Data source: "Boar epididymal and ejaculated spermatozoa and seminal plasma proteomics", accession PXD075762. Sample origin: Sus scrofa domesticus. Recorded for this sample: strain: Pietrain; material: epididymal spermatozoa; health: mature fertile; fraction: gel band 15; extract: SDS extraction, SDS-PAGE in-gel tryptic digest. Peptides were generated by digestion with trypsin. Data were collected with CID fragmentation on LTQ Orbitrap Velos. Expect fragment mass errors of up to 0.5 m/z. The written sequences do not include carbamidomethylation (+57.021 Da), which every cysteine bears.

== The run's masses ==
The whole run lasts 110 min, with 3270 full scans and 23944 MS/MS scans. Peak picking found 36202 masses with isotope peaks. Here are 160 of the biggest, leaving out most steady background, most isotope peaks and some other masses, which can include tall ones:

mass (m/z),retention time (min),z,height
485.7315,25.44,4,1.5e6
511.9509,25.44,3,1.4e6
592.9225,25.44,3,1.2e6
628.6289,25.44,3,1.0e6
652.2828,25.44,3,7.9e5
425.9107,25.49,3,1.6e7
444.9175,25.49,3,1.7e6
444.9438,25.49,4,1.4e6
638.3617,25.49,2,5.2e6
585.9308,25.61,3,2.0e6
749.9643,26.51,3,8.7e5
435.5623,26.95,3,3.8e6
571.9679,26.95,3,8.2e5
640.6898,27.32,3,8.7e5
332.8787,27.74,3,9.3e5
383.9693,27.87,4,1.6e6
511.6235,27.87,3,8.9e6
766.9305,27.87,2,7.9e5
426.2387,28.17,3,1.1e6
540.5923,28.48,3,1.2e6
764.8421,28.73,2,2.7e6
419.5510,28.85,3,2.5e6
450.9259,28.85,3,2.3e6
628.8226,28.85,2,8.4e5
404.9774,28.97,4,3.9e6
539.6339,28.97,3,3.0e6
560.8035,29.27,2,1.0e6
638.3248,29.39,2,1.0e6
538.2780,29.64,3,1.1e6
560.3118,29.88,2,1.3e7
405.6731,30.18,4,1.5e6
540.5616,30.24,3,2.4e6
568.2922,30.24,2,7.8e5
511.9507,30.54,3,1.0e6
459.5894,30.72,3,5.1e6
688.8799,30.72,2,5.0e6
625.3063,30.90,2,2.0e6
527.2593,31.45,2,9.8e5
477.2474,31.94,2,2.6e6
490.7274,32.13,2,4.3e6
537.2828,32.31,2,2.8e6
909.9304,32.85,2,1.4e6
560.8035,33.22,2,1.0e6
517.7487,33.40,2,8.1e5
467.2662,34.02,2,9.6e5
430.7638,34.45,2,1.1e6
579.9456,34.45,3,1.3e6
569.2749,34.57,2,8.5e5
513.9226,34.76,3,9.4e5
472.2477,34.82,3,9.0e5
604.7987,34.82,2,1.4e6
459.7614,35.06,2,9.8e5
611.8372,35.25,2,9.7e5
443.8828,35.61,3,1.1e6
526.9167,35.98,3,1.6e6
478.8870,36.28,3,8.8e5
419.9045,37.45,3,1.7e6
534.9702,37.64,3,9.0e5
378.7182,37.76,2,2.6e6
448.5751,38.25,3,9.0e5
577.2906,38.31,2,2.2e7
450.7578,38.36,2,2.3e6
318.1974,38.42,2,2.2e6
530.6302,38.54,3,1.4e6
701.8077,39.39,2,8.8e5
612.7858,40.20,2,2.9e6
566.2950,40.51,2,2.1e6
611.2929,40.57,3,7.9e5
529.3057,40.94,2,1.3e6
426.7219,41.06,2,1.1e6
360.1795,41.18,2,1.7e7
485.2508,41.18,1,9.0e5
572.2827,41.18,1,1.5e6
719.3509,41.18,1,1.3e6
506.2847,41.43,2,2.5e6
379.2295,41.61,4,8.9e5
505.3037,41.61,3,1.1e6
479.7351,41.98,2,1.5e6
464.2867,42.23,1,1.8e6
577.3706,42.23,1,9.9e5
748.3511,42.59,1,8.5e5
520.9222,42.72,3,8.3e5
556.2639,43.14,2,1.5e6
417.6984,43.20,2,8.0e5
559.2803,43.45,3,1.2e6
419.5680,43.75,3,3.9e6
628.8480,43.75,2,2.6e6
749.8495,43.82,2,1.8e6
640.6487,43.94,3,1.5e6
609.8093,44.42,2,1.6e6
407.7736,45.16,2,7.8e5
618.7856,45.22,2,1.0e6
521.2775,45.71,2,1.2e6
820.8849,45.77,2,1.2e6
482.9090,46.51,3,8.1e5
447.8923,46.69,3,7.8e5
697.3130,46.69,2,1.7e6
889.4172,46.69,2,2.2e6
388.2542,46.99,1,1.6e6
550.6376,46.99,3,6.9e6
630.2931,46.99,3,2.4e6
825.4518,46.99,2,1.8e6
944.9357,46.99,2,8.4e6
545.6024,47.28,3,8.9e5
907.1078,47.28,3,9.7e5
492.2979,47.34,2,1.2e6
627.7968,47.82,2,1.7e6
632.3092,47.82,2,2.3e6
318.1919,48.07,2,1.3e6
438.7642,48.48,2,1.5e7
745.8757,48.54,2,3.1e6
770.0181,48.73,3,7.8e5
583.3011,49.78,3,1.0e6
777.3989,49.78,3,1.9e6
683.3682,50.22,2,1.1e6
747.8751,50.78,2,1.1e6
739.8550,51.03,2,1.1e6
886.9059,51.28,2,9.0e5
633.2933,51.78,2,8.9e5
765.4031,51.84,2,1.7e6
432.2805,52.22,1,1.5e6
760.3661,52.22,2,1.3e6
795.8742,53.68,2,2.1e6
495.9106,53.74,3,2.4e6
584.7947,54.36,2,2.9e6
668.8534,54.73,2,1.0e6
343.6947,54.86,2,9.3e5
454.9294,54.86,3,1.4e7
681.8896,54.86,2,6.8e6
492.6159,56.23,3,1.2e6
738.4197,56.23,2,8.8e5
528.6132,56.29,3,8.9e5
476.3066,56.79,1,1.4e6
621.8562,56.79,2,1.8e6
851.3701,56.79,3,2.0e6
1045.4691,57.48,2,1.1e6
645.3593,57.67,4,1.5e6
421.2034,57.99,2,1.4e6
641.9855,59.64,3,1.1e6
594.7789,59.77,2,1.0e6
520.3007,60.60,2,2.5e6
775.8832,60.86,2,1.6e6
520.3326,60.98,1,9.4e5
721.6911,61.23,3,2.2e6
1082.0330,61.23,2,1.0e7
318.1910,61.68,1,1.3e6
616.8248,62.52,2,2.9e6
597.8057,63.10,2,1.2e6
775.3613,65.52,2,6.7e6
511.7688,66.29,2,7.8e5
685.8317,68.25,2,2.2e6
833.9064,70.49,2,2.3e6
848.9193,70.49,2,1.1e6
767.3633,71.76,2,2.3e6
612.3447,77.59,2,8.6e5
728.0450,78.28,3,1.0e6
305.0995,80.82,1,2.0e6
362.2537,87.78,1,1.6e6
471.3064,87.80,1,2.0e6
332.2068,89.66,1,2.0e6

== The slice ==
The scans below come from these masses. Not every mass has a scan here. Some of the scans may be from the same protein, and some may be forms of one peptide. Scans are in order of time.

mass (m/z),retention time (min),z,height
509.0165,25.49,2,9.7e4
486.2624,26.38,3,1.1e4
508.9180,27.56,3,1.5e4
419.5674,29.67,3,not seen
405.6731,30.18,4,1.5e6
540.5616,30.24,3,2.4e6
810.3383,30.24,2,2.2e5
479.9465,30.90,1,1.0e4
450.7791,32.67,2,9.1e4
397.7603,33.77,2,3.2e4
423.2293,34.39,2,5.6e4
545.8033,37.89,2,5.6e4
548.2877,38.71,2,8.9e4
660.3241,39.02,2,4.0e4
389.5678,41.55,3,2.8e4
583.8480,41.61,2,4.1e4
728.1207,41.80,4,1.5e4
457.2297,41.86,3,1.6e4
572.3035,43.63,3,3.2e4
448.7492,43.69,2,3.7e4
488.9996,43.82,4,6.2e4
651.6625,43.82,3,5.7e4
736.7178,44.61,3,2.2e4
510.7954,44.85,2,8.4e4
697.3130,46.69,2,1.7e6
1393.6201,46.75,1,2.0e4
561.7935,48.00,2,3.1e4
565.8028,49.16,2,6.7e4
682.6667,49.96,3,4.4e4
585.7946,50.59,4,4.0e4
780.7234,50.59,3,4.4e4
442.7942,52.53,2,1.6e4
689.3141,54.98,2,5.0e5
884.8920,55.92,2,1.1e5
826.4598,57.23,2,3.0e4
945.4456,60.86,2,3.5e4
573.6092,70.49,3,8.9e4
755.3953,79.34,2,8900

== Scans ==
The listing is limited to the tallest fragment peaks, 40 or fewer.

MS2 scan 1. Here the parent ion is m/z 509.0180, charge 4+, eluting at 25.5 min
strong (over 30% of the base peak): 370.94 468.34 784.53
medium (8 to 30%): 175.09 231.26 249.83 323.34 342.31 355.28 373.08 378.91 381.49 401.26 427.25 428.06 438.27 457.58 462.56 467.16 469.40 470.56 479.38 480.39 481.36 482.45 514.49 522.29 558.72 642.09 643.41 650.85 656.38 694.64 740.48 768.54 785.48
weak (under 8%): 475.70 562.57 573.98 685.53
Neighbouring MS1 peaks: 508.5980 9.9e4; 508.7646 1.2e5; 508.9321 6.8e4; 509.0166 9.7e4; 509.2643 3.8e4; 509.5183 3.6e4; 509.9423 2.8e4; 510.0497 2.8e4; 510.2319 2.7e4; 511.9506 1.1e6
Peak labels: [(175.09, "y1"), (249.83, "y4^2"), (323.34, "y5^2"), (355.28, "b3"), (401.26, "y3"), (468.34, "b4"), (469.40, "b4 M+1"), (514.49, "b9-H2O^2"), (642.09, "b12-H2O^2"), (650.85, "b12^2"), (685.53, "b13-H2O^2"), (694.64, "b13^2")]
Best hit: RPTLPTNKHPSASM[Oxidation]PPER selected as M+1
Confidence: high, 95%

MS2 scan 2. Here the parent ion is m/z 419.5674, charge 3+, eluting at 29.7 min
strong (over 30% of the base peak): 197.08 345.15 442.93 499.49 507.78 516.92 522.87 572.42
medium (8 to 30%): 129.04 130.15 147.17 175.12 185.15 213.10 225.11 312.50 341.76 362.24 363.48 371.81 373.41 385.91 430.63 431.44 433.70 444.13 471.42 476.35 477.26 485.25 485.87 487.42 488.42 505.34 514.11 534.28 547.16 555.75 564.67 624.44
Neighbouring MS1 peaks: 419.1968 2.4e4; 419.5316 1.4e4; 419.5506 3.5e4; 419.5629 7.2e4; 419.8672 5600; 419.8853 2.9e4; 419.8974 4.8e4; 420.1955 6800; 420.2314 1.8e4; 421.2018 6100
Peak labels: [(147.17, "y1"), (373.41, "y3"), (385.91, "y7^2"), (442.93, "b8^2"), (487.42, "b4"), (499.49, "b9^2")]
Best hit: QENDVINAILK
Confidence: high, 95%

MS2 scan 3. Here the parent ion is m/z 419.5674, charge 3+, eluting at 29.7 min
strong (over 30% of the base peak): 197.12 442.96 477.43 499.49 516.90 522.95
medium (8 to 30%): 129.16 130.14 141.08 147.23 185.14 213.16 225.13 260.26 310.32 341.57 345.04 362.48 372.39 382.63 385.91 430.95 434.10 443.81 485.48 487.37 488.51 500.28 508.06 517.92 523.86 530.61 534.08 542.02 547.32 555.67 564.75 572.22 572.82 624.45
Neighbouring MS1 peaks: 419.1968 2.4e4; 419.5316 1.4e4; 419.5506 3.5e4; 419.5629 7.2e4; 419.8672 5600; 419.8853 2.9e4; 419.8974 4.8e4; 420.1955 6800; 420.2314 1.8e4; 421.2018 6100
Same precursor as scan 2 and at about the same time. The peaks in common include that scan's b4, b8^2, b9^2, y1 and y7^2.
Peak labels: [(147.23, "y1"), (260.26, "y2"), (385.91, "y7^2"), (442.96, "b8^2"), (487.37, "b4"), (499.49, "b9^2"), (564.75, "y10^2")]
Best hit: QENDVINAILK
Confidence: low, 55%
Runners-up: anything else [low, 45%]

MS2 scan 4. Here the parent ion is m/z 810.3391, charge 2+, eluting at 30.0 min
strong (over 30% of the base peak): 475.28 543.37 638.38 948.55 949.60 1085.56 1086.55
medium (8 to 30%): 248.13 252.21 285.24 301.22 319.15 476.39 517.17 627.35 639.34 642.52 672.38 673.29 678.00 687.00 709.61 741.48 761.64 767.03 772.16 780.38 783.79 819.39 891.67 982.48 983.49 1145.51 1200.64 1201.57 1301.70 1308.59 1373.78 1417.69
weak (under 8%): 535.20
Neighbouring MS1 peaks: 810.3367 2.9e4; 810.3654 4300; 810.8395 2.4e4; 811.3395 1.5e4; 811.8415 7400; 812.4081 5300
Peak labels: [(248.13, "b2"), (301.22, "b3-H2O"), (319.15, "b3"), (475.28, "y3"), (476.39, "y3 M+1"), (517.17, "b5-H2O"), (535.20, "b5"), (543.37, "y7^2"), (638.38, "y4"), (639.34, "y4 M+1"), (642.52, "y9-H2O^2"), (672.38, "b6"), (678.00, "y10-H2O^2"), (687.00, "y10^2"), (767.03, "y11^2"), (819.39, "b7"), (948.55, "y6"), (949.60, "y6 M+1"), (982.48, "b8"), (983.49, "b8 M+1"), (1085.56, "y7"), (1086.55, "y7 M+1"), (1145.51, "b9"), (1200.64, "y8"), (1201.57, "y8 M+1"), (1301.70, "y9"), (1308.59, "b10"), (1417.69, "a11")]
Best hit: SCATDHFYYYHR
Confidence: very high, 99%

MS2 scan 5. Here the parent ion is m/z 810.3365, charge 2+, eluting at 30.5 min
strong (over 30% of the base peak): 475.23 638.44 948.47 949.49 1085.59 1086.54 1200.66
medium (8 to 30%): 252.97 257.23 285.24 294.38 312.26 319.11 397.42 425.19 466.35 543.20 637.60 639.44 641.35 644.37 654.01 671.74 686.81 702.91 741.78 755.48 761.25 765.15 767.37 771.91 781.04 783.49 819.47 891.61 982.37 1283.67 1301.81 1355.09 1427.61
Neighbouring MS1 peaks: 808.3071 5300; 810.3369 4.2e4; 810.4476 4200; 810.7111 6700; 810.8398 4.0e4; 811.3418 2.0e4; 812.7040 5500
Same precursor as scan 4. The peaks in common include that scan's y3, y4, y6, y7, y7^2, y8, y9 and y10^2.
Peak labels: [(294.38, "y2-H2O"), (312.26, "y2"), (319.11, "b3"), (475.23, "y3"), (543.20, "y7^2"), (638.44, "y4"), (639.44, "y4 M+1"), (686.81, "y10^2"), (783.49, "y5-H2O"), (819.47, "b7"), (948.47, "y6"), (949.49, "y6 M+1"), (982.37, "b8"), (1085.59, "y7"), (1086.54, "y7 M+1"), (1200.66, "y8"), (1283.67, "y9-H2O"), (1301.81, "y9"), (1427.61, "b11-H2O")]
Best hit: SCATDHFYYYHR
Confidence: very high, 99%

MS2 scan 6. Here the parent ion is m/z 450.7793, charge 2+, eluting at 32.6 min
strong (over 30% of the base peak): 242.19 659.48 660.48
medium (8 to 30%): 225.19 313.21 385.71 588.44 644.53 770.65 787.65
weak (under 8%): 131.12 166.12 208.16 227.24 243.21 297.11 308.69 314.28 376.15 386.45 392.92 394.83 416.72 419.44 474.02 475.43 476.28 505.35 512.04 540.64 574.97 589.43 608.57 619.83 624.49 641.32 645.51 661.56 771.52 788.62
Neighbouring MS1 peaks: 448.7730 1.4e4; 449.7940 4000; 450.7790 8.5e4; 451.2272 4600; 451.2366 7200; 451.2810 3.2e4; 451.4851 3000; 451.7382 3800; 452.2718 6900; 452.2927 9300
Peak labels: [(225.19, "b2-NH3"), (242.19, "b2"), (313.21, "b3"), (475.43, "y4"), (588.44, "y5"), (624.49, "b6-NH3"), (659.48, "y6"), (660.48, "y6 M+1"), (787.65, "y7"), (788.62, "y7 M+1")]
Best hit: IQALNTLK
Confidence: high, 95%

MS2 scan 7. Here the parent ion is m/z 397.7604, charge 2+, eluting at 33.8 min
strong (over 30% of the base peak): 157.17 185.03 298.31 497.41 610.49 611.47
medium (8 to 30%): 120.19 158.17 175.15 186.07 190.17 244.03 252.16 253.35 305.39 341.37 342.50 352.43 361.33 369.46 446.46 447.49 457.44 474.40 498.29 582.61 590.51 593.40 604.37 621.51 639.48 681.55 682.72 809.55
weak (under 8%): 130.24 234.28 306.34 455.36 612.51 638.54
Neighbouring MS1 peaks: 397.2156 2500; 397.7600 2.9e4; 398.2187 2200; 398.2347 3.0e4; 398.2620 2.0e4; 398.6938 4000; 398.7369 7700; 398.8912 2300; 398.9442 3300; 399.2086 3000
Peak labels: [(130.24, "y1-NH3"), (157.17, "a2"), (185.03, "b2"), (298.31, "b3"), (341.37, "y3"), (497.41, "y5"), (610.49, "y6"), (611.47, "y6 M+1"), (681.55, "y7"), (682.72, "y7 M+1")]
Best hit: IAIVGPPK
Confidence: very high, 99%

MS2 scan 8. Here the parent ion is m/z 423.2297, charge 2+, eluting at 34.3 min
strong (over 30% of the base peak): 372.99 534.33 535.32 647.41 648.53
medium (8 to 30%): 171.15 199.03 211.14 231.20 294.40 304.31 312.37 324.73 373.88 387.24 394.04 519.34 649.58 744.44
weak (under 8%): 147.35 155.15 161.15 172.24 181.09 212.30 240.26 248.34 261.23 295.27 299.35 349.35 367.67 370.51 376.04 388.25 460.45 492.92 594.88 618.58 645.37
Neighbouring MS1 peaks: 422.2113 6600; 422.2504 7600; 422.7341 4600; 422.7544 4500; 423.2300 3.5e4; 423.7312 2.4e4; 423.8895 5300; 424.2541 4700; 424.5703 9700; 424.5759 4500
Peak labels: [(171.15, "a2"), (181.09, "b2-H2O"), (199.03, "b2"), (231.20, "y2"), (312.37, "b3"), (372.99, "y6^2"), (387.24, "y3"), (388.25, "y3 M+1"), (534.33, "y4"), (535.32, "y4 M+1"), (647.41, "y5"), (744.44, "y6")]
Best hit: TPIFRPD
Confidence: very high, 99%

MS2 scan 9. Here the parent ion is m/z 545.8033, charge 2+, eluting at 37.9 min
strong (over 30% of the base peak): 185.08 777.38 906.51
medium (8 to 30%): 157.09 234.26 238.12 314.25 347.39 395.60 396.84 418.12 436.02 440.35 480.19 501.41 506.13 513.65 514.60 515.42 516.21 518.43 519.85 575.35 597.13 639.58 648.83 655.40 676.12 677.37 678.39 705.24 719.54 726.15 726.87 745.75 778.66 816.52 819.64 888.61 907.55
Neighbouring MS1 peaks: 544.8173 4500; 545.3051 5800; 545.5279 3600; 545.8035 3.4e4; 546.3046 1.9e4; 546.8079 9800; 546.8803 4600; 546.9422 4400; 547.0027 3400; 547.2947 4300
Peak labels: [(157.09, "a2"), (185.08, "b2"), (234.26, "y2"), (314.25, "b3"), (347.39, "y3"), (575.35, "y5"), (777.38, "y7"), (906.51, "y8"), (907.55, "y8 M+1")]
Best hit: AIETTDIISK
Confidence: very high, 99%

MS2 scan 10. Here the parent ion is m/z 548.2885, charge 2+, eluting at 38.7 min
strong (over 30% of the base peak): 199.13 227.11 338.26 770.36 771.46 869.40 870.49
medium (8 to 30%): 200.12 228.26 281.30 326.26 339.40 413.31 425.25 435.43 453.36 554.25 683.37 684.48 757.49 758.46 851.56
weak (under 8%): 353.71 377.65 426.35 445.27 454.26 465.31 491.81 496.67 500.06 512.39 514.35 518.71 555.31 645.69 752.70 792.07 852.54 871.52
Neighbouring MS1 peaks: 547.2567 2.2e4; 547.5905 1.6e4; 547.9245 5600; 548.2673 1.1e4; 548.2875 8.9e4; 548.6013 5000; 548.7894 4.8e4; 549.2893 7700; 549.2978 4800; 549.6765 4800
Peak labels: [(199.13, "a2"), (227.11, "b2"), (326.26, "b3"), (338.26, "y2"), (413.31, "b4"), (435.43, "y7^2"), (453.36, "y3"), (491.81, "y8^2"), (514.35, "a5"), (554.25, "y4"), (555.31, "y4 M+1"), (683.37, "y5"), (684.48, "y5 M+1"), (758.46, "b7"), (770.36, "y6"), (771.46, "y6 M+1"), (869.40, "y7"), (870.49, "y7 M+1")]
Best hit: LLVSETDYR
Confidence: very high, 99%

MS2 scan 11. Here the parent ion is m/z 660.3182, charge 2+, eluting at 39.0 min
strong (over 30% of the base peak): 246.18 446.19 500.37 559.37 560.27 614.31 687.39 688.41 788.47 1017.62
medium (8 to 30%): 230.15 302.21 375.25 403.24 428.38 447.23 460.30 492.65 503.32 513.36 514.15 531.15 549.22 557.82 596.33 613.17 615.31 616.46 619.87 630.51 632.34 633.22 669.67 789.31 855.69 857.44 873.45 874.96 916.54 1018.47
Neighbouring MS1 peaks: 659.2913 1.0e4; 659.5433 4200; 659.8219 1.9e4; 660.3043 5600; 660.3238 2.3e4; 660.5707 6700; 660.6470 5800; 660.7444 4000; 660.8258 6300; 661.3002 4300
Peak labels: [(246.18, "y2"), (302.21, "b2"), (375.25, "y3 or a3"), (403.24, "b3"), (446.19, "y4"), (447.23, "y4 M+1"), (503.32, "a4"), (513.36, "b4-H2O"), (531.15, "b4"), (559.37, "y5"), (560.27, "y5 M+1"), (614.31, "b5-H2O"), (630.51, "y6"), (632.34, "b5"), (687.39, "y7"), (688.41, "y7 M+1"), (788.47, "y8"), (789.31, "y8 M+1"), (873.45, "b8"), (916.54, "y9"), (1017.62, "y10")]
Best hit: WDTQTGAIAEAR selected as M+1
Confidence: high, 90%

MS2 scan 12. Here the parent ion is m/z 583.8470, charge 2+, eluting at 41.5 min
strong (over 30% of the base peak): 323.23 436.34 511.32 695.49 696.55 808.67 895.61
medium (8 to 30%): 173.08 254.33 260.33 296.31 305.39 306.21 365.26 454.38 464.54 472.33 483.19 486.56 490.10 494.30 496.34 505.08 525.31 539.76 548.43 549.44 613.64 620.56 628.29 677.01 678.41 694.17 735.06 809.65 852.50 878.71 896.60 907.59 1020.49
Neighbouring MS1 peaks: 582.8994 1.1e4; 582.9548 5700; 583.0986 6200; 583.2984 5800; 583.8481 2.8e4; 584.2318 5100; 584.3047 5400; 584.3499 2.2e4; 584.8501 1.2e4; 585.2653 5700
Peak labels: [(260.33, "y2"), (454.38, "b5-H2O or b9^2"), (472.33, "b5"), (494.30, "y4-NH3"), (505.08, "y9^2"), (511.32, "y4"), (548.43, "y10^2"), (678.41, "y6-NH3"), (695.49, "y6"), (696.55, "y6 M+1"), (808.67, "y7"), (809.65, "y7 M+1"), (895.61, "y8"), (896.60, "y8 M+1"), (907.59, "b9")]
Best hit: ASISLLANHLK
Confidence: very high, 99%

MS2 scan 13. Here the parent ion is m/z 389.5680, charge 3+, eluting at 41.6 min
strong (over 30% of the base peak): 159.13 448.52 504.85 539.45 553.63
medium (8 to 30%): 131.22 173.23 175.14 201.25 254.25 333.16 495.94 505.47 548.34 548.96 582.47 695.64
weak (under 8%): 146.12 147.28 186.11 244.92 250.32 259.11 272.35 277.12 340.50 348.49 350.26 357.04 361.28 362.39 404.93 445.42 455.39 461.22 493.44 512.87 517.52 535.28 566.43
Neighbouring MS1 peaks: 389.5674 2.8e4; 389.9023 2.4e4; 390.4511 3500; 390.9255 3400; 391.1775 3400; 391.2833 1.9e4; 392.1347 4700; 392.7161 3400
Same neutral mass as scan 12, at another charge and at about the same time. Recurring here: that scan's y6, y9^2 and y10^2.
Peak labels: [(131.22, "a2"), (147.28, "y1"), (159.13, "b2"), (254.25, "b3-H2O"), (272.35, "b3"), (348.49, "y6^2"), (404.93, "y7^2"), (448.52, "y8^2"), (493.44, "y4-H2O"), (495.94, "y9-H2O^2"), (504.85, "y9^2"), (539.45, "y10-H2O^2"), (548.34, "y10^2"), (582.47, "y5"), (695.64, "y6")]
Best hit: ASISLLANHLK
Confidence: very high, 99%

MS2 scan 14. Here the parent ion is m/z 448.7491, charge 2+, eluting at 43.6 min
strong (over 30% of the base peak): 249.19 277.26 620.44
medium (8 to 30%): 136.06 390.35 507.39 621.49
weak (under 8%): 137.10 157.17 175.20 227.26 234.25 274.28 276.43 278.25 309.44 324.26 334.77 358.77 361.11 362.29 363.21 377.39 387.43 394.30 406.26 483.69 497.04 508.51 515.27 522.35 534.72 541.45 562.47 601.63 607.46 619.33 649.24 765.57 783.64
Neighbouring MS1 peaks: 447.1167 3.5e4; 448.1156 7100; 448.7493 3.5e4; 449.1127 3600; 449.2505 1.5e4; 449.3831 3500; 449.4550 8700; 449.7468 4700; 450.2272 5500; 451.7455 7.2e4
Peak labels: [(136.06, "imm. Y"), (234.25, "y2"), (249.19, "a2"), (277.26, "b2"), (362.29, "a3"), (390.35, "b3"), (394.30, "y3"), (507.39, "y4"), (508.51, "y4 M+1"), (620.44, "y5"), (621.49, "y5 M+1"), (765.57, "y6-H2O"), (783.64, "y6")]
Best hit: LYLLCSK
Confidence: very high, 98%

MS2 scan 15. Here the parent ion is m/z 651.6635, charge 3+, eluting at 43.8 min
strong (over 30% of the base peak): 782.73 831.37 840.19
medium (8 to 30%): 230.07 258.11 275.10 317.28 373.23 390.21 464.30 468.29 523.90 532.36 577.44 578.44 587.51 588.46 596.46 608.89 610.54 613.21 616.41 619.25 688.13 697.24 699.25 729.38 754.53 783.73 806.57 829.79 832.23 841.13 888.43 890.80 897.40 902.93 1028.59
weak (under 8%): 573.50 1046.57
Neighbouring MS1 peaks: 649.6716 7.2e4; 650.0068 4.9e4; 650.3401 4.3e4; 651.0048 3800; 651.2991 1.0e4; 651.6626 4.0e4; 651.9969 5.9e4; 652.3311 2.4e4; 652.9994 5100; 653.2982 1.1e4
Peak labels: [(258.11, "b2-NH3"), (275.10, "b2"), (317.28, "y3"), (373.23, "b3-NH3"), (390.21, "b3"), (464.30, "y4"), (468.29, "y8^2"), (532.36, "y9^2"), (577.44, "y5"), (697.24, "y12^2"), (782.73, "y14^2"), (806.57, "y7"), (840.19, "y15^2"), (897.40, "y16^2"), (1046.57, "y9-NH3")]
Best hit: CNDGNSLEEKTKIFGLK
Confidence: very high, 99%

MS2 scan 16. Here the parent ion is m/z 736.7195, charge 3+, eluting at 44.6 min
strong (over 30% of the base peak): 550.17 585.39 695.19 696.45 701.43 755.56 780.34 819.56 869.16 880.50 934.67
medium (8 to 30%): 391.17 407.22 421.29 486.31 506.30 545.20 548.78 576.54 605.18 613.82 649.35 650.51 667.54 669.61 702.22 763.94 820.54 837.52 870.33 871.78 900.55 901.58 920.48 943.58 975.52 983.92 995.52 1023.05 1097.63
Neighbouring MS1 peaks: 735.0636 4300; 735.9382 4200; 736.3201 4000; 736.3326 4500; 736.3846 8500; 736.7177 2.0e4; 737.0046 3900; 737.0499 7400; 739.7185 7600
Peak labels: [(421.29, "y3"), (550.17, "y4"), (649.35, "y5"), (695.19, "b13^2"), (763.94, "y13^2"), (780.34, "b15^2"), (819.56, "y7"), (869.16, "y15^2"), (934.67, "y8"), (943.58, "b18^2"), (983.92, "y17^2"), (995.52, "b10"), (1097.63, "y9")]
Best hit: AGLTKPLKEGDYDGLVEVM[Oxidation]R selected as M+1
Confidence: very high, 99%

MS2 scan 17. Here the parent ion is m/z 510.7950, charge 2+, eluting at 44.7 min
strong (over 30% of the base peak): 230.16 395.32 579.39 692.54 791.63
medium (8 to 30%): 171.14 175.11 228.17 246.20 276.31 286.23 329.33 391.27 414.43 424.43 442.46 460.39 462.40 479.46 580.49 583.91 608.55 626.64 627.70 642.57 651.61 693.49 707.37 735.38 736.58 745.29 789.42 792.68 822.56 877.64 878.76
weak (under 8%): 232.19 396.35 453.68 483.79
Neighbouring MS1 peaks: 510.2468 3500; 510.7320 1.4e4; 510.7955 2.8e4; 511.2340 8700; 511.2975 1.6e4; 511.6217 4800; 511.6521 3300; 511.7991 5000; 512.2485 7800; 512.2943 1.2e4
Peak labels: [(175.11, "y1"), (230.16, "b2"), (232.19, "y2"), (329.33, "b3"), (395.32, "y3"), (414.43, "a4"), (424.43, "b4-H2O"), (442.46, "b4"), (460.39, "y8^2"), (579.39, "y5"), (580.49, "y5 M+1"), (608.55, "b6-H2O"), (626.64, "b6"), (692.54, "y6"), (693.49, "y6 M+1"), (791.63, "y7"), (792.68, "y7 M+1")]
Best hit: TQVLALYGR
Confidence: very high, 99%

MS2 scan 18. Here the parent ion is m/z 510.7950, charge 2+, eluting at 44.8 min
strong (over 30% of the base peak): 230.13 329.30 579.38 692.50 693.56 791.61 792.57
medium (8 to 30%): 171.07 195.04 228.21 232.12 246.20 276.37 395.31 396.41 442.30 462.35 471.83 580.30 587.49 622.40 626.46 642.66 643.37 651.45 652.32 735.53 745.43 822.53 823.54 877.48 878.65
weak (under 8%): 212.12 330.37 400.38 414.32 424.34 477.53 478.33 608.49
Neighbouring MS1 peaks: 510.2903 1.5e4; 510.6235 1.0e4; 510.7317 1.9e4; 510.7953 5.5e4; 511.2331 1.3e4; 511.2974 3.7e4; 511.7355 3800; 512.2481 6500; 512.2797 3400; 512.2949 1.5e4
The same precursor as scan 17 and at about the same time. Recurring here: that scan's b3, b4, b6, y2, y3, y5, y6 and y7.
Peak labels: [(212.12, "b2-H2O"), (230.13, "b2"), (232.12, "y2"), (329.30, "b3"), (395.31, "y3"), (414.32, "a4"), (424.34, "b4-H2O"), (442.30, "b4"), (579.38, "y5"), (580.30, "y5 M+1"), (608.49, "b6-H2O"), (626.46, "b6"), (692.50, "y6"), (693.56, "y6 M+1"), (791.61, "y7"), (792.57, "y7 M+1")]
Best hit: TQVLALYGR
Confidence: very high, 99%

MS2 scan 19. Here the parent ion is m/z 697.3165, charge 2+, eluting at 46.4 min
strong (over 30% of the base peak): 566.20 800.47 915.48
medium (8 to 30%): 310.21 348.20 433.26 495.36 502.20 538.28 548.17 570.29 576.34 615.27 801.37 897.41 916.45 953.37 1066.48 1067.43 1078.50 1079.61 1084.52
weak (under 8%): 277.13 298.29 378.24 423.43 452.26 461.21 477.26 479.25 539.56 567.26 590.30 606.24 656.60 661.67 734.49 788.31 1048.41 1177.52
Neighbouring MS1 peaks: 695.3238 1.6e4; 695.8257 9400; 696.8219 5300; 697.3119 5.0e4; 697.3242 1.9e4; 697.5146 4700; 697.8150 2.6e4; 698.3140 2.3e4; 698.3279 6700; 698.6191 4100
Peak labels: [(298.29, "b3-H2O"), (310.21, "y2"), (423.43, "y3"), (461.21, "b4-H2O"), (479.25, "b4"), (570.29, "y4"), (576.34, "b5-H2O"), (800.47, "y6"), (801.37, "y6 M+1"), (897.41, "y7-H2O"), (915.48, "y7"), (916.45, "y7 M+1"), (953.37, "b8-H2O"), (1066.48, "b9-H2O"), (1067.43, "b9-H2O M+1"), (1078.50, "y8"), (1079.61, "y8 M+1"), (1084.52, "b9"), (1177.52, "y9")]
Best hit: ESVYDTEM[Oxidation]IKY
Confidence: very high, 99%

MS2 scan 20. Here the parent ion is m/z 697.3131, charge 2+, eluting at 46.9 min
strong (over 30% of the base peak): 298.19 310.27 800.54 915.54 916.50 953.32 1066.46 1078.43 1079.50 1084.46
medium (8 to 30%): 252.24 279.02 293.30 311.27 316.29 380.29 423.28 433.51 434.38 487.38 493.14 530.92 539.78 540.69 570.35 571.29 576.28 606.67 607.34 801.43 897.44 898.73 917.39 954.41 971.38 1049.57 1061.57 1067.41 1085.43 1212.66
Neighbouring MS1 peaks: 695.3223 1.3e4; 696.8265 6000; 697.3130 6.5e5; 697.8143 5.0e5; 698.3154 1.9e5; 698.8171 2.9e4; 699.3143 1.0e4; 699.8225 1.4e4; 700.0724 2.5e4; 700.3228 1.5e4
The same precursor as scan 19. Recurring here: scan 19's b9, y2, y3, y4, y6, y7 and y8.
Peak labels: [(293.30, "y2-NH3"), (298.19, "b3-H2O"), (310.27, "y2"), (316.29, "b3"), (423.28, "y3"), (530.92, "y8-H2O^2"), (539.78, "y8^2"), (570.35, "y4"), (576.28, "b5-H2O"), (800.54, "y6"), (801.43, "y6 M+1"), (897.44, "y7-H2O"), (915.54, "y7"), (916.50, "y7 M+1"), (953.32, "b8-H2O"), (954.41, "b8-H2O M+1"), (971.38, "b8"), (1061.57, "y8-NH3"), (1066.46, "b9-H2O"), (1067.41, "b9-H2O M+1"), (1078.43, "y8"), (1079.50, "y8 M+1"), (1084.46, "b9"), (1085.43, "b9 M+1"), (1212.66, "b10")]
Best hit: ESVYDTEM[Oxidation]IKY
Confidence: very high, 99%

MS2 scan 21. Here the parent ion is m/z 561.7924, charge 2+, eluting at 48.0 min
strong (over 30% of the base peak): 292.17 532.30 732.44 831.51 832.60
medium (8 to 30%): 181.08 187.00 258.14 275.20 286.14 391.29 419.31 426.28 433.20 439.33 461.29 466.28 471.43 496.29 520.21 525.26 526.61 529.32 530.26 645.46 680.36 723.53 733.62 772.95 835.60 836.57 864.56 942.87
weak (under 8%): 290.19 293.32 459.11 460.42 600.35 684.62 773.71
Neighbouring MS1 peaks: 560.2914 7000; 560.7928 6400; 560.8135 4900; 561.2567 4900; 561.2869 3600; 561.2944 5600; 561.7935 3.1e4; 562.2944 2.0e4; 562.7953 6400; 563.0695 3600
Peak labels: [(275.20, "b2-NH3"), (290.19, "y2"), (292.17, "b2"), (391.29, "b3"), (419.31, "y3"), (460.42, "b4-H2O"), (461.29, "b4-NH3"), (471.43, "y8-H2O^2"), (532.30, "y4"), (645.46, "y5"), (732.44, "y6"), (733.62, "y6 M+1"), (831.51, "y7"), (832.60, "y7 M+1")]
Best hit: YQVSLLEDR
Confidence: very high, 99%

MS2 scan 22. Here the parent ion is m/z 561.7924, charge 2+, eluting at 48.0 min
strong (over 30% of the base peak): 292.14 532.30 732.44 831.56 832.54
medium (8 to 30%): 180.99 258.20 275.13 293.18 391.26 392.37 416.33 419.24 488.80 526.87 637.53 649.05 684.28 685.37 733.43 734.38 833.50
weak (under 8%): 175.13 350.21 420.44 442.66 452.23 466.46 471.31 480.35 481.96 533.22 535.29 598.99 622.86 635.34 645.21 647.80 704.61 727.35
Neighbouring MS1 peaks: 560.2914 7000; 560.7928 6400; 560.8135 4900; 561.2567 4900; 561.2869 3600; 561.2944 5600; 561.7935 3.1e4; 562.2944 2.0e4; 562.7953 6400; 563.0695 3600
The same precursor as scan 21 and at about the same time. Shared peaks include scan 21's b2, b3, y3, y4, y6 and y7.
Peak labels: [(175.13, "y1"), (275.13, "b2-NH3"), (292.14, "b2"), (391.26, "b3"), (392.37, "b3 M+1"), (416.33, "y7^2"), (419.24, "y3"), (420.44, "y3 M+1"), (471.31, "y8-H2O^2"), (480.35, "y8^2"), (532.30, "y4"), (533.22, "y4 M+1"), (732.44, "y6"), (733.43, "y6 M+1"), (831.56, "y7"), (832.54, "y7 M+1"), (833.50, "b7")]
Best hit: YQVSLLEDR
Confidence: very high, 99%

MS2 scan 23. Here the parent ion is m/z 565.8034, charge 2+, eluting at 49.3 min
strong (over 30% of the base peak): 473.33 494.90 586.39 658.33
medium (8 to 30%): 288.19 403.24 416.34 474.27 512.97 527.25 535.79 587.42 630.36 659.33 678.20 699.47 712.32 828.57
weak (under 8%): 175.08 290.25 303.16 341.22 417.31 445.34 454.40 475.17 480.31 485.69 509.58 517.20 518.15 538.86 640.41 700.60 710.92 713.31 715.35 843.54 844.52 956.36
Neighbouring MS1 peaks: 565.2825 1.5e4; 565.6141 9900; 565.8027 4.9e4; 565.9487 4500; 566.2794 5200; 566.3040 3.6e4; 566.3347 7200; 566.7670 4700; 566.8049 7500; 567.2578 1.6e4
Peak labels: [(175.08, "y1"), (288.19, "y2"), (303.16, "b3"), (416.34, "y3"), (417.31, "y3 M+1"), (473.33, "y4"), (474.27, "y4 M+1"), (494.90, "y8^2"), (517.20, "a5"), (527.25, "b5-H2O"), (586.39, "y5"), (587.42, "y5 M+1"), (630.36, "a6"), (640.41, "b6-H2O"), (658.33, "b6"), (659.33, "b6 M+1"), (699.47, "y6"), (700.60, "y6 M+1"), (715.35, "b7"), (828.57, "y7"), (843.54, "b8"), (956.36, "b9")]
Best hit: AACELLGQLR
Confidence: very high, 99%

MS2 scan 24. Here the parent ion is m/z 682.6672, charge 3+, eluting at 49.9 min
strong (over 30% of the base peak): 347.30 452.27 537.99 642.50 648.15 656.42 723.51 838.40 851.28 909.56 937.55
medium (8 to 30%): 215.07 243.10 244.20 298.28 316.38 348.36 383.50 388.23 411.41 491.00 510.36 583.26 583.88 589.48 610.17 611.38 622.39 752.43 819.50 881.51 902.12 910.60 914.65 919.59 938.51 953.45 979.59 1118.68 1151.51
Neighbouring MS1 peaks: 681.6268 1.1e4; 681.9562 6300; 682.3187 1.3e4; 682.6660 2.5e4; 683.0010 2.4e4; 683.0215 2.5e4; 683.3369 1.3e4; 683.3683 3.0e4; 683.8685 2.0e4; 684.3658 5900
Peak labels: [(215.07, "y4^2"), (243.10, "a2"), (244.20, "y2"), (583.26, "b9^2"), (589.48, "y5 or y9-H2O^2"), (610.17, "b5"), (648.15, "b10^2"), (723.51, "b6"), (752.43, "y6"), (851.28, "b7"), (881.51, "y7"), (902.12, "b14^2"), (979.59, "b8")]
Best hit: RNPELLQQWEYCGQPK
Confidence: very high, 99%

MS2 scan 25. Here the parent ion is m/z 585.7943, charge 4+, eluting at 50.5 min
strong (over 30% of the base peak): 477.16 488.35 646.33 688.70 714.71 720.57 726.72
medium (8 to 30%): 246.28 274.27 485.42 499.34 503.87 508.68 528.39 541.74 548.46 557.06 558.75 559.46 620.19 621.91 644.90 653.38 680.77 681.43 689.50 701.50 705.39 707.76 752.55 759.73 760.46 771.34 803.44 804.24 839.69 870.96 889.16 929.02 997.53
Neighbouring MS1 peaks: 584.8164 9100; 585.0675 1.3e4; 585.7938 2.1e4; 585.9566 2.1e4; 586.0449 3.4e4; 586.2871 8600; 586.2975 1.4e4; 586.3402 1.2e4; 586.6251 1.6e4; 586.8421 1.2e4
Peak labels: [(246.28, "y2"), (477.16, "y5"), (548.46, "b10^2"), (646.33, "y7-NH3"), (680.77, "y13^2"), (726.72, "y21^3"), (803.44, "y16^2"), (839.69, "b15^2"), (889.16, "b16^2")]
Best hit: YGYTHLSTGDLLRAEVSSGSAR
Confidence: very high, 99%

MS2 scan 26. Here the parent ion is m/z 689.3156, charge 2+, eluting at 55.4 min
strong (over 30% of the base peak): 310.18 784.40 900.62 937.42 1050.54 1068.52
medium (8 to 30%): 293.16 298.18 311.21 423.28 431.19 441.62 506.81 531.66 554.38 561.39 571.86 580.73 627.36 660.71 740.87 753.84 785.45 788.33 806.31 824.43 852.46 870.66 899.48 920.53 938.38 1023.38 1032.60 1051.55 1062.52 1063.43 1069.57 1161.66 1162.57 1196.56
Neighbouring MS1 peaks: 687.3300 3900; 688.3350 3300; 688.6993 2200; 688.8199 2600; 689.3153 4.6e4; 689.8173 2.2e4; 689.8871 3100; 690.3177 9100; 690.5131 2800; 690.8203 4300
Relative to scan 20, the neutral mass is about 15.99 Da lighter. Recurring here: that scan's y2 and y3. Moved by the same mass: scan 20's b9 to 1068.52, b10 to 1196.56, y4 to 554.38, y6 to 784.40, y7 to 899.48.
Peak labels: [(293.16, "y2-NH3"), (298.18, "b3-H2O"), (310.18, "y2"), (423.28, "y3"), (554.38, "y4"), (784.40, "y6"), (785.45, "y6 M+1"), (806.31, "b7-H2O"), (824.43, "b7"), (899.48, "y7"), (937.42, "b8-H2O"), (938.38, "b8-H2O M+1"), (1050.54, "b9-H2O"), (1051.55, "b9-H2O M+1"), (1062.52, "y8"), (1063.43, "y8 M+1"), (1068.52, "b9"), (1069.57, "b9 M+1"), (1161.66, "y9"), (1196.56, "b10")]
Best hit: ESVYDTEMIKY
Confidence: very high, 99%

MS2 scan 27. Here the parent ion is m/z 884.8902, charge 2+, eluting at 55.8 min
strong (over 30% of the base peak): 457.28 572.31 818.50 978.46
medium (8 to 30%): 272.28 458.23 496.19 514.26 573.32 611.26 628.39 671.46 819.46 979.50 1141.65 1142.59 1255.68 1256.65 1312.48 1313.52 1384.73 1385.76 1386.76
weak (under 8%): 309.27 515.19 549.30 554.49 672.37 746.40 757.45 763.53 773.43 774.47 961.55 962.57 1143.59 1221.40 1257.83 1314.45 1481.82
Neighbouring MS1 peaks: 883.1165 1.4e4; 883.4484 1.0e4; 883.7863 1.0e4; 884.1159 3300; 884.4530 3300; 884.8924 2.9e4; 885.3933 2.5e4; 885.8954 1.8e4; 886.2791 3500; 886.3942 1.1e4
Peak labels: none
Best hit: none found

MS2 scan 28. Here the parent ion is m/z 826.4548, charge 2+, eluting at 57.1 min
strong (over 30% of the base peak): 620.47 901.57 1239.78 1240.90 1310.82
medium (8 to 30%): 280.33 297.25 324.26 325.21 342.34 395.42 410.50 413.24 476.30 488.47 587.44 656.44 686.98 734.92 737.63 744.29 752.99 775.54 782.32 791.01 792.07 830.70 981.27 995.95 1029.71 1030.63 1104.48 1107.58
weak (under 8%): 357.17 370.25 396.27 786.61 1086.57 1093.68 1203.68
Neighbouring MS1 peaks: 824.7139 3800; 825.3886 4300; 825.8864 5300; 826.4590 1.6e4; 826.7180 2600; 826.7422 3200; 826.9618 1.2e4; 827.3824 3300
Peak labels: [(324.26, "b3-H2O"), (325.21, "b3-NH3"), (342.34, "b3"), (395.42, "b4-H2O"), (413.24, "b4"), (488.47, "y4"), (587.44, "y5"), (620.47, "y11^2"), (830.70, "y7"), (901.57, "y8"), (1029.71, "y9"), (1030.63, "y9 M+1"), (1239.78, "y11"), (1240.90, "y11 M+1"), (1310.82, "y12")]
Best hit: QNVAPLQANEVSILR
Confidence: high, 90%

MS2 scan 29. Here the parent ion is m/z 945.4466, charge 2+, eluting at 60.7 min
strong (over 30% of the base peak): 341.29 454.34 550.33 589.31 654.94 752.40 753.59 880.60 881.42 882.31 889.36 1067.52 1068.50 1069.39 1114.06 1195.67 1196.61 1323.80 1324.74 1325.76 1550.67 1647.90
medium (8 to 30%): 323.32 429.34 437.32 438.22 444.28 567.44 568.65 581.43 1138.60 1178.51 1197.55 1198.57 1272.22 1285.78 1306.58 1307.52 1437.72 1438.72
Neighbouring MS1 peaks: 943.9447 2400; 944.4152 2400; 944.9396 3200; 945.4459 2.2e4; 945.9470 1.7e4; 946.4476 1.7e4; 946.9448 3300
Relative to scan 24, the neutral mass is about 156.10 Da lighter. The peaks in common include scan 24's y6 and y7. Shifted by that mass: that scan's b5 to 454.34 (b4 here), b6 to 567.44 (b5 here).
Peak labels: [(323.32, "b3-H2O"), (341.29, "b3"), (429.34, "y4"), (437.32, "b4-NH3"), (454.34, "b4"), (550.33, "b5-NH3"), (567.44, "b5"), (589.31, "y5"), (752.40, "y6"), (881.42, "y7"), (1067.52, "y8"), (1138.60, "b9"), (1178.51, "y9-NH3"), (1195.67, "y9"), (1306.58, "y10-NH3"), (1307.52, "y10-NH3 M+1"), (1323.80, "y10")]
Best hit: NPELLQQWEYCGQPK
Confidence: very high, 99%

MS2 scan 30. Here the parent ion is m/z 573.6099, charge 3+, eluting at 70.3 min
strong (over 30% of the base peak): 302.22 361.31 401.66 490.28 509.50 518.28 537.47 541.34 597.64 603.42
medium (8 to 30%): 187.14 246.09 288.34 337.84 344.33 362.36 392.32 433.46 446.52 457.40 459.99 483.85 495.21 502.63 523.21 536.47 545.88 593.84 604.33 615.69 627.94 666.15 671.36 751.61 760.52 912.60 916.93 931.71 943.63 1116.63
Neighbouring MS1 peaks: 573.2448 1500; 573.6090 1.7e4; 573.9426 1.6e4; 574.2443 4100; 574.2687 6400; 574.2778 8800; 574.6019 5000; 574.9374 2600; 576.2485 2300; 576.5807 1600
Peak labels: [(288.34, "y2"), (302.22, "b5^2"), (490.28, "b4"), (523.21, "y8^2"), (603.42, "b5"), (604.33, "b5 M+1"), (615.69, "y10^2 or b10^2"), (751.61, "y6"), (1116.63, "y9")]
Best hit: VYQVLAMM[Dioxidation]DFNSIR
Confidence: very low, 30%
Runners-up: ETFNHLTSWLEDAR [very low, 20%]; VYQVLAM[Dioxidation]MDFNSIR [very low, 5%]; anything else [low, 45%]

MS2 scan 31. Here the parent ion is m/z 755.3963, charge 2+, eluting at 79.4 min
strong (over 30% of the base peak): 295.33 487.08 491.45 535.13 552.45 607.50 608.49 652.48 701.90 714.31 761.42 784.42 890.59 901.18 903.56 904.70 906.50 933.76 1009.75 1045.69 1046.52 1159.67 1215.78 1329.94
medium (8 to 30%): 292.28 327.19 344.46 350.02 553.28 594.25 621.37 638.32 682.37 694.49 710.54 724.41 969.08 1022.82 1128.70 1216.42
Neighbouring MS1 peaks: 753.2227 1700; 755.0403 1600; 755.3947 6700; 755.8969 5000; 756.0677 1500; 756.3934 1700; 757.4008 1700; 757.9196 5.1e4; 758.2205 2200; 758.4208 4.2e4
Peak labels: [(292.28, "b2"), (295.33, "y2"), (607.50, "b5"), (903.56, "y8"), (904.70, "y8 M+1"), (1045.69, "b9"), (1046.52, "b9 M+1"), (1215.78, "b11")]
Best hit: KYDAEPIDIIGLY
Confidence: high, 90%

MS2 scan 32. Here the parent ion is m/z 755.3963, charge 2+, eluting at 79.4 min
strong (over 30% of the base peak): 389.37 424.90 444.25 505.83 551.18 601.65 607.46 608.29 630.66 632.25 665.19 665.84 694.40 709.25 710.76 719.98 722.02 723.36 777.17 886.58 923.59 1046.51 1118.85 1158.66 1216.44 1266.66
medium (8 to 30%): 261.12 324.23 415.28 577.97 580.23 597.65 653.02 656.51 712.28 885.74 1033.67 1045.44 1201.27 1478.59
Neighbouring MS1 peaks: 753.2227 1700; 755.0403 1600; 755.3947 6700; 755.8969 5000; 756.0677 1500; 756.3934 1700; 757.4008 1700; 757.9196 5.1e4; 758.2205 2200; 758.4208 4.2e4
Peak labels: [(580.23, "b10^2"), (607.46, "b5"), (608.29, "b11^2"), (1045.44, "b9"), (1158.66, "b10")]
Best hit: KYDAEPIDIIGLY
Confidence: very high, 98%

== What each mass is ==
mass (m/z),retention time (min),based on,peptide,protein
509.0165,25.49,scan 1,RPTLPTNKHPSASM[Oxidation]PPER selected as M+1,Transmembrane protein 202 (A0A8D1WHP6)
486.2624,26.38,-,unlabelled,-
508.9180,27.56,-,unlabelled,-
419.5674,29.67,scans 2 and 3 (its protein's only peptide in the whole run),QENDVINAILK,Rap-GAP domain-containing protein (A0A8D0NPQ0) (rests on one peptide)
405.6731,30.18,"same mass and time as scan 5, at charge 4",SCATDHFYYYHR,a variant or close relative of Uncharacterized protein (A0A8D1DKE7)
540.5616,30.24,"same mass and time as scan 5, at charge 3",SCATDHFYYYHR,a variant or close relative of Uncharacterized protein (A0A8D1DKE7)
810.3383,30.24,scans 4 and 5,SCATDHFYYYHR,a variant or close relative of Uncharacterized protein (A0A8D1DKE7)
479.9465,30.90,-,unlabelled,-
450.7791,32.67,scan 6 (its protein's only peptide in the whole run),IQALNTLK,Armadillo repeat-containing domain-containing protein (A0A4X1SYE1) (rests on one peptide)
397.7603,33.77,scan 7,IAIVGPPK,Adenylate kinase 9 (A0A8D1LHV1)
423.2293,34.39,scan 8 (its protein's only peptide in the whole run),TPIFRPD,CHIC2 (rests on one peptide)
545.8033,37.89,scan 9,AIETTDIISK,PGAM5
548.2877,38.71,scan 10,LLVSETDYR,LCN9
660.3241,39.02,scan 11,WDTQTGAIAEAR selected as M+1,DNAH17
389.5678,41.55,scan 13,ASISLLANHLK,APRT
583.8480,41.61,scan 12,ASISLLANHLK,APRT
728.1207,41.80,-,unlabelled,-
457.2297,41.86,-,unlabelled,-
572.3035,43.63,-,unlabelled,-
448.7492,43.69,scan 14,LYLLCSK,Ribonuclease A-domain domain-containing protein (A0A8D0QG09)
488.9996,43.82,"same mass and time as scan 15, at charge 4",CNDGNSLEEKTKIFGLK,Uncharacterized protein (A0A8D1DKE7)
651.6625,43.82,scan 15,CNDGNSLEEKTKIFGLK,Uncharacterized protein (A0A8D1DKE7)
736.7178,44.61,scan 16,AGLTKPLKEGDYDGLVEVM[Oxidation]R selected as M+1,DNAH17
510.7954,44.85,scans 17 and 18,TQVLALYGR,LCN9
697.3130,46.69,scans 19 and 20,ESVYDTEM[Oxidation]IKY,Uncharacterized protein (A0A8D1DKE7)
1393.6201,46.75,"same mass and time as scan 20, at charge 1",ESVYDTEM[Oxidation]IKY,Uncharacterized protein (A0A8D1DKE7)
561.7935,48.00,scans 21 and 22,YQVSLLEDR,Adenylate kinase 9 (A0A8D1LHV1)
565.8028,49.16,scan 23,AACELLGQLR,APRT
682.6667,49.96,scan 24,RNPELLQQWEYCGQPK,PTRH2
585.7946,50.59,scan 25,YGYTHLSTGDLLRAEVSSGSAR,AK1
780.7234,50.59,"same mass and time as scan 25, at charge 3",YGYTHLSTGDLLRAEVSSGSAR,AK1
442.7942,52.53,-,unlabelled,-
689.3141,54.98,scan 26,ESVYDTEMIKY,Uncharacterized protein (A0A8D1DKE7)
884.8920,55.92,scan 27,unlabelled,-
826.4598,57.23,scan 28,QNVAPLQANEVSILR,DNAH17
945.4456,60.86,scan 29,NPELLQQWEYCGQPK,PTRH2
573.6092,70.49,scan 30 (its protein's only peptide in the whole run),VYQVLAMM[Dioxidation]DFNSIR (only a guess),"ATP8B3, if the peptide is right (rests on one peptide)"
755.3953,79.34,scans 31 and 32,KYDAEPIDIIGLY,Ribonuclease A-domain domain-containing protein (A0A8D0QG09)

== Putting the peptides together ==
- Scans 4, 5, 15, 19, 20 and 26: 3 peptides of Uncharacterized protein (A0A8D1DKE7) or of its close relatives.
- Scans 7, 21 and 22: 2 peptides of Adenylate kinase 9 (A0A8D1LHV1). These scans cover residues 1257-1264 and 1348-1356 of its 1754 residues.
- Scans 10, 17 and 18: 2 peptides of Lipocalin 9 (LCN9, A0A8D0W2V4). These scans cover residues 109-117 and 133-141 of its 189 residues.
- Scans 11, 16 and 28: 3 peptides of Dynein axonemal heavy chain 17 (DNAH17, A0A8D0VEH4). These scans cover residues 1108-1127, 1187-1201 and 4382-4393 of its 4460 residues.
- Scans 12, 13 and 23: 2 peptides of adenine phosphoribosyltransferase (APRT, A0A8D0UKX3). These scans cover residues 41-51 and 202-211 of its 244 residues.
- Scans 14, 31 and 32: 2 peptides of Ribonuclease A-domain domain-containing protein (A0A8D0QG09). These scans cover residues 183-202 of its 202 residues.
- Scans 24 and 29: 2 peptides of Peptidyl-tRNA hydrolase 2, mitochondrial (PTRH2, A0A8D1ACD3). These scans cover residues 100-115 of its 179 residues.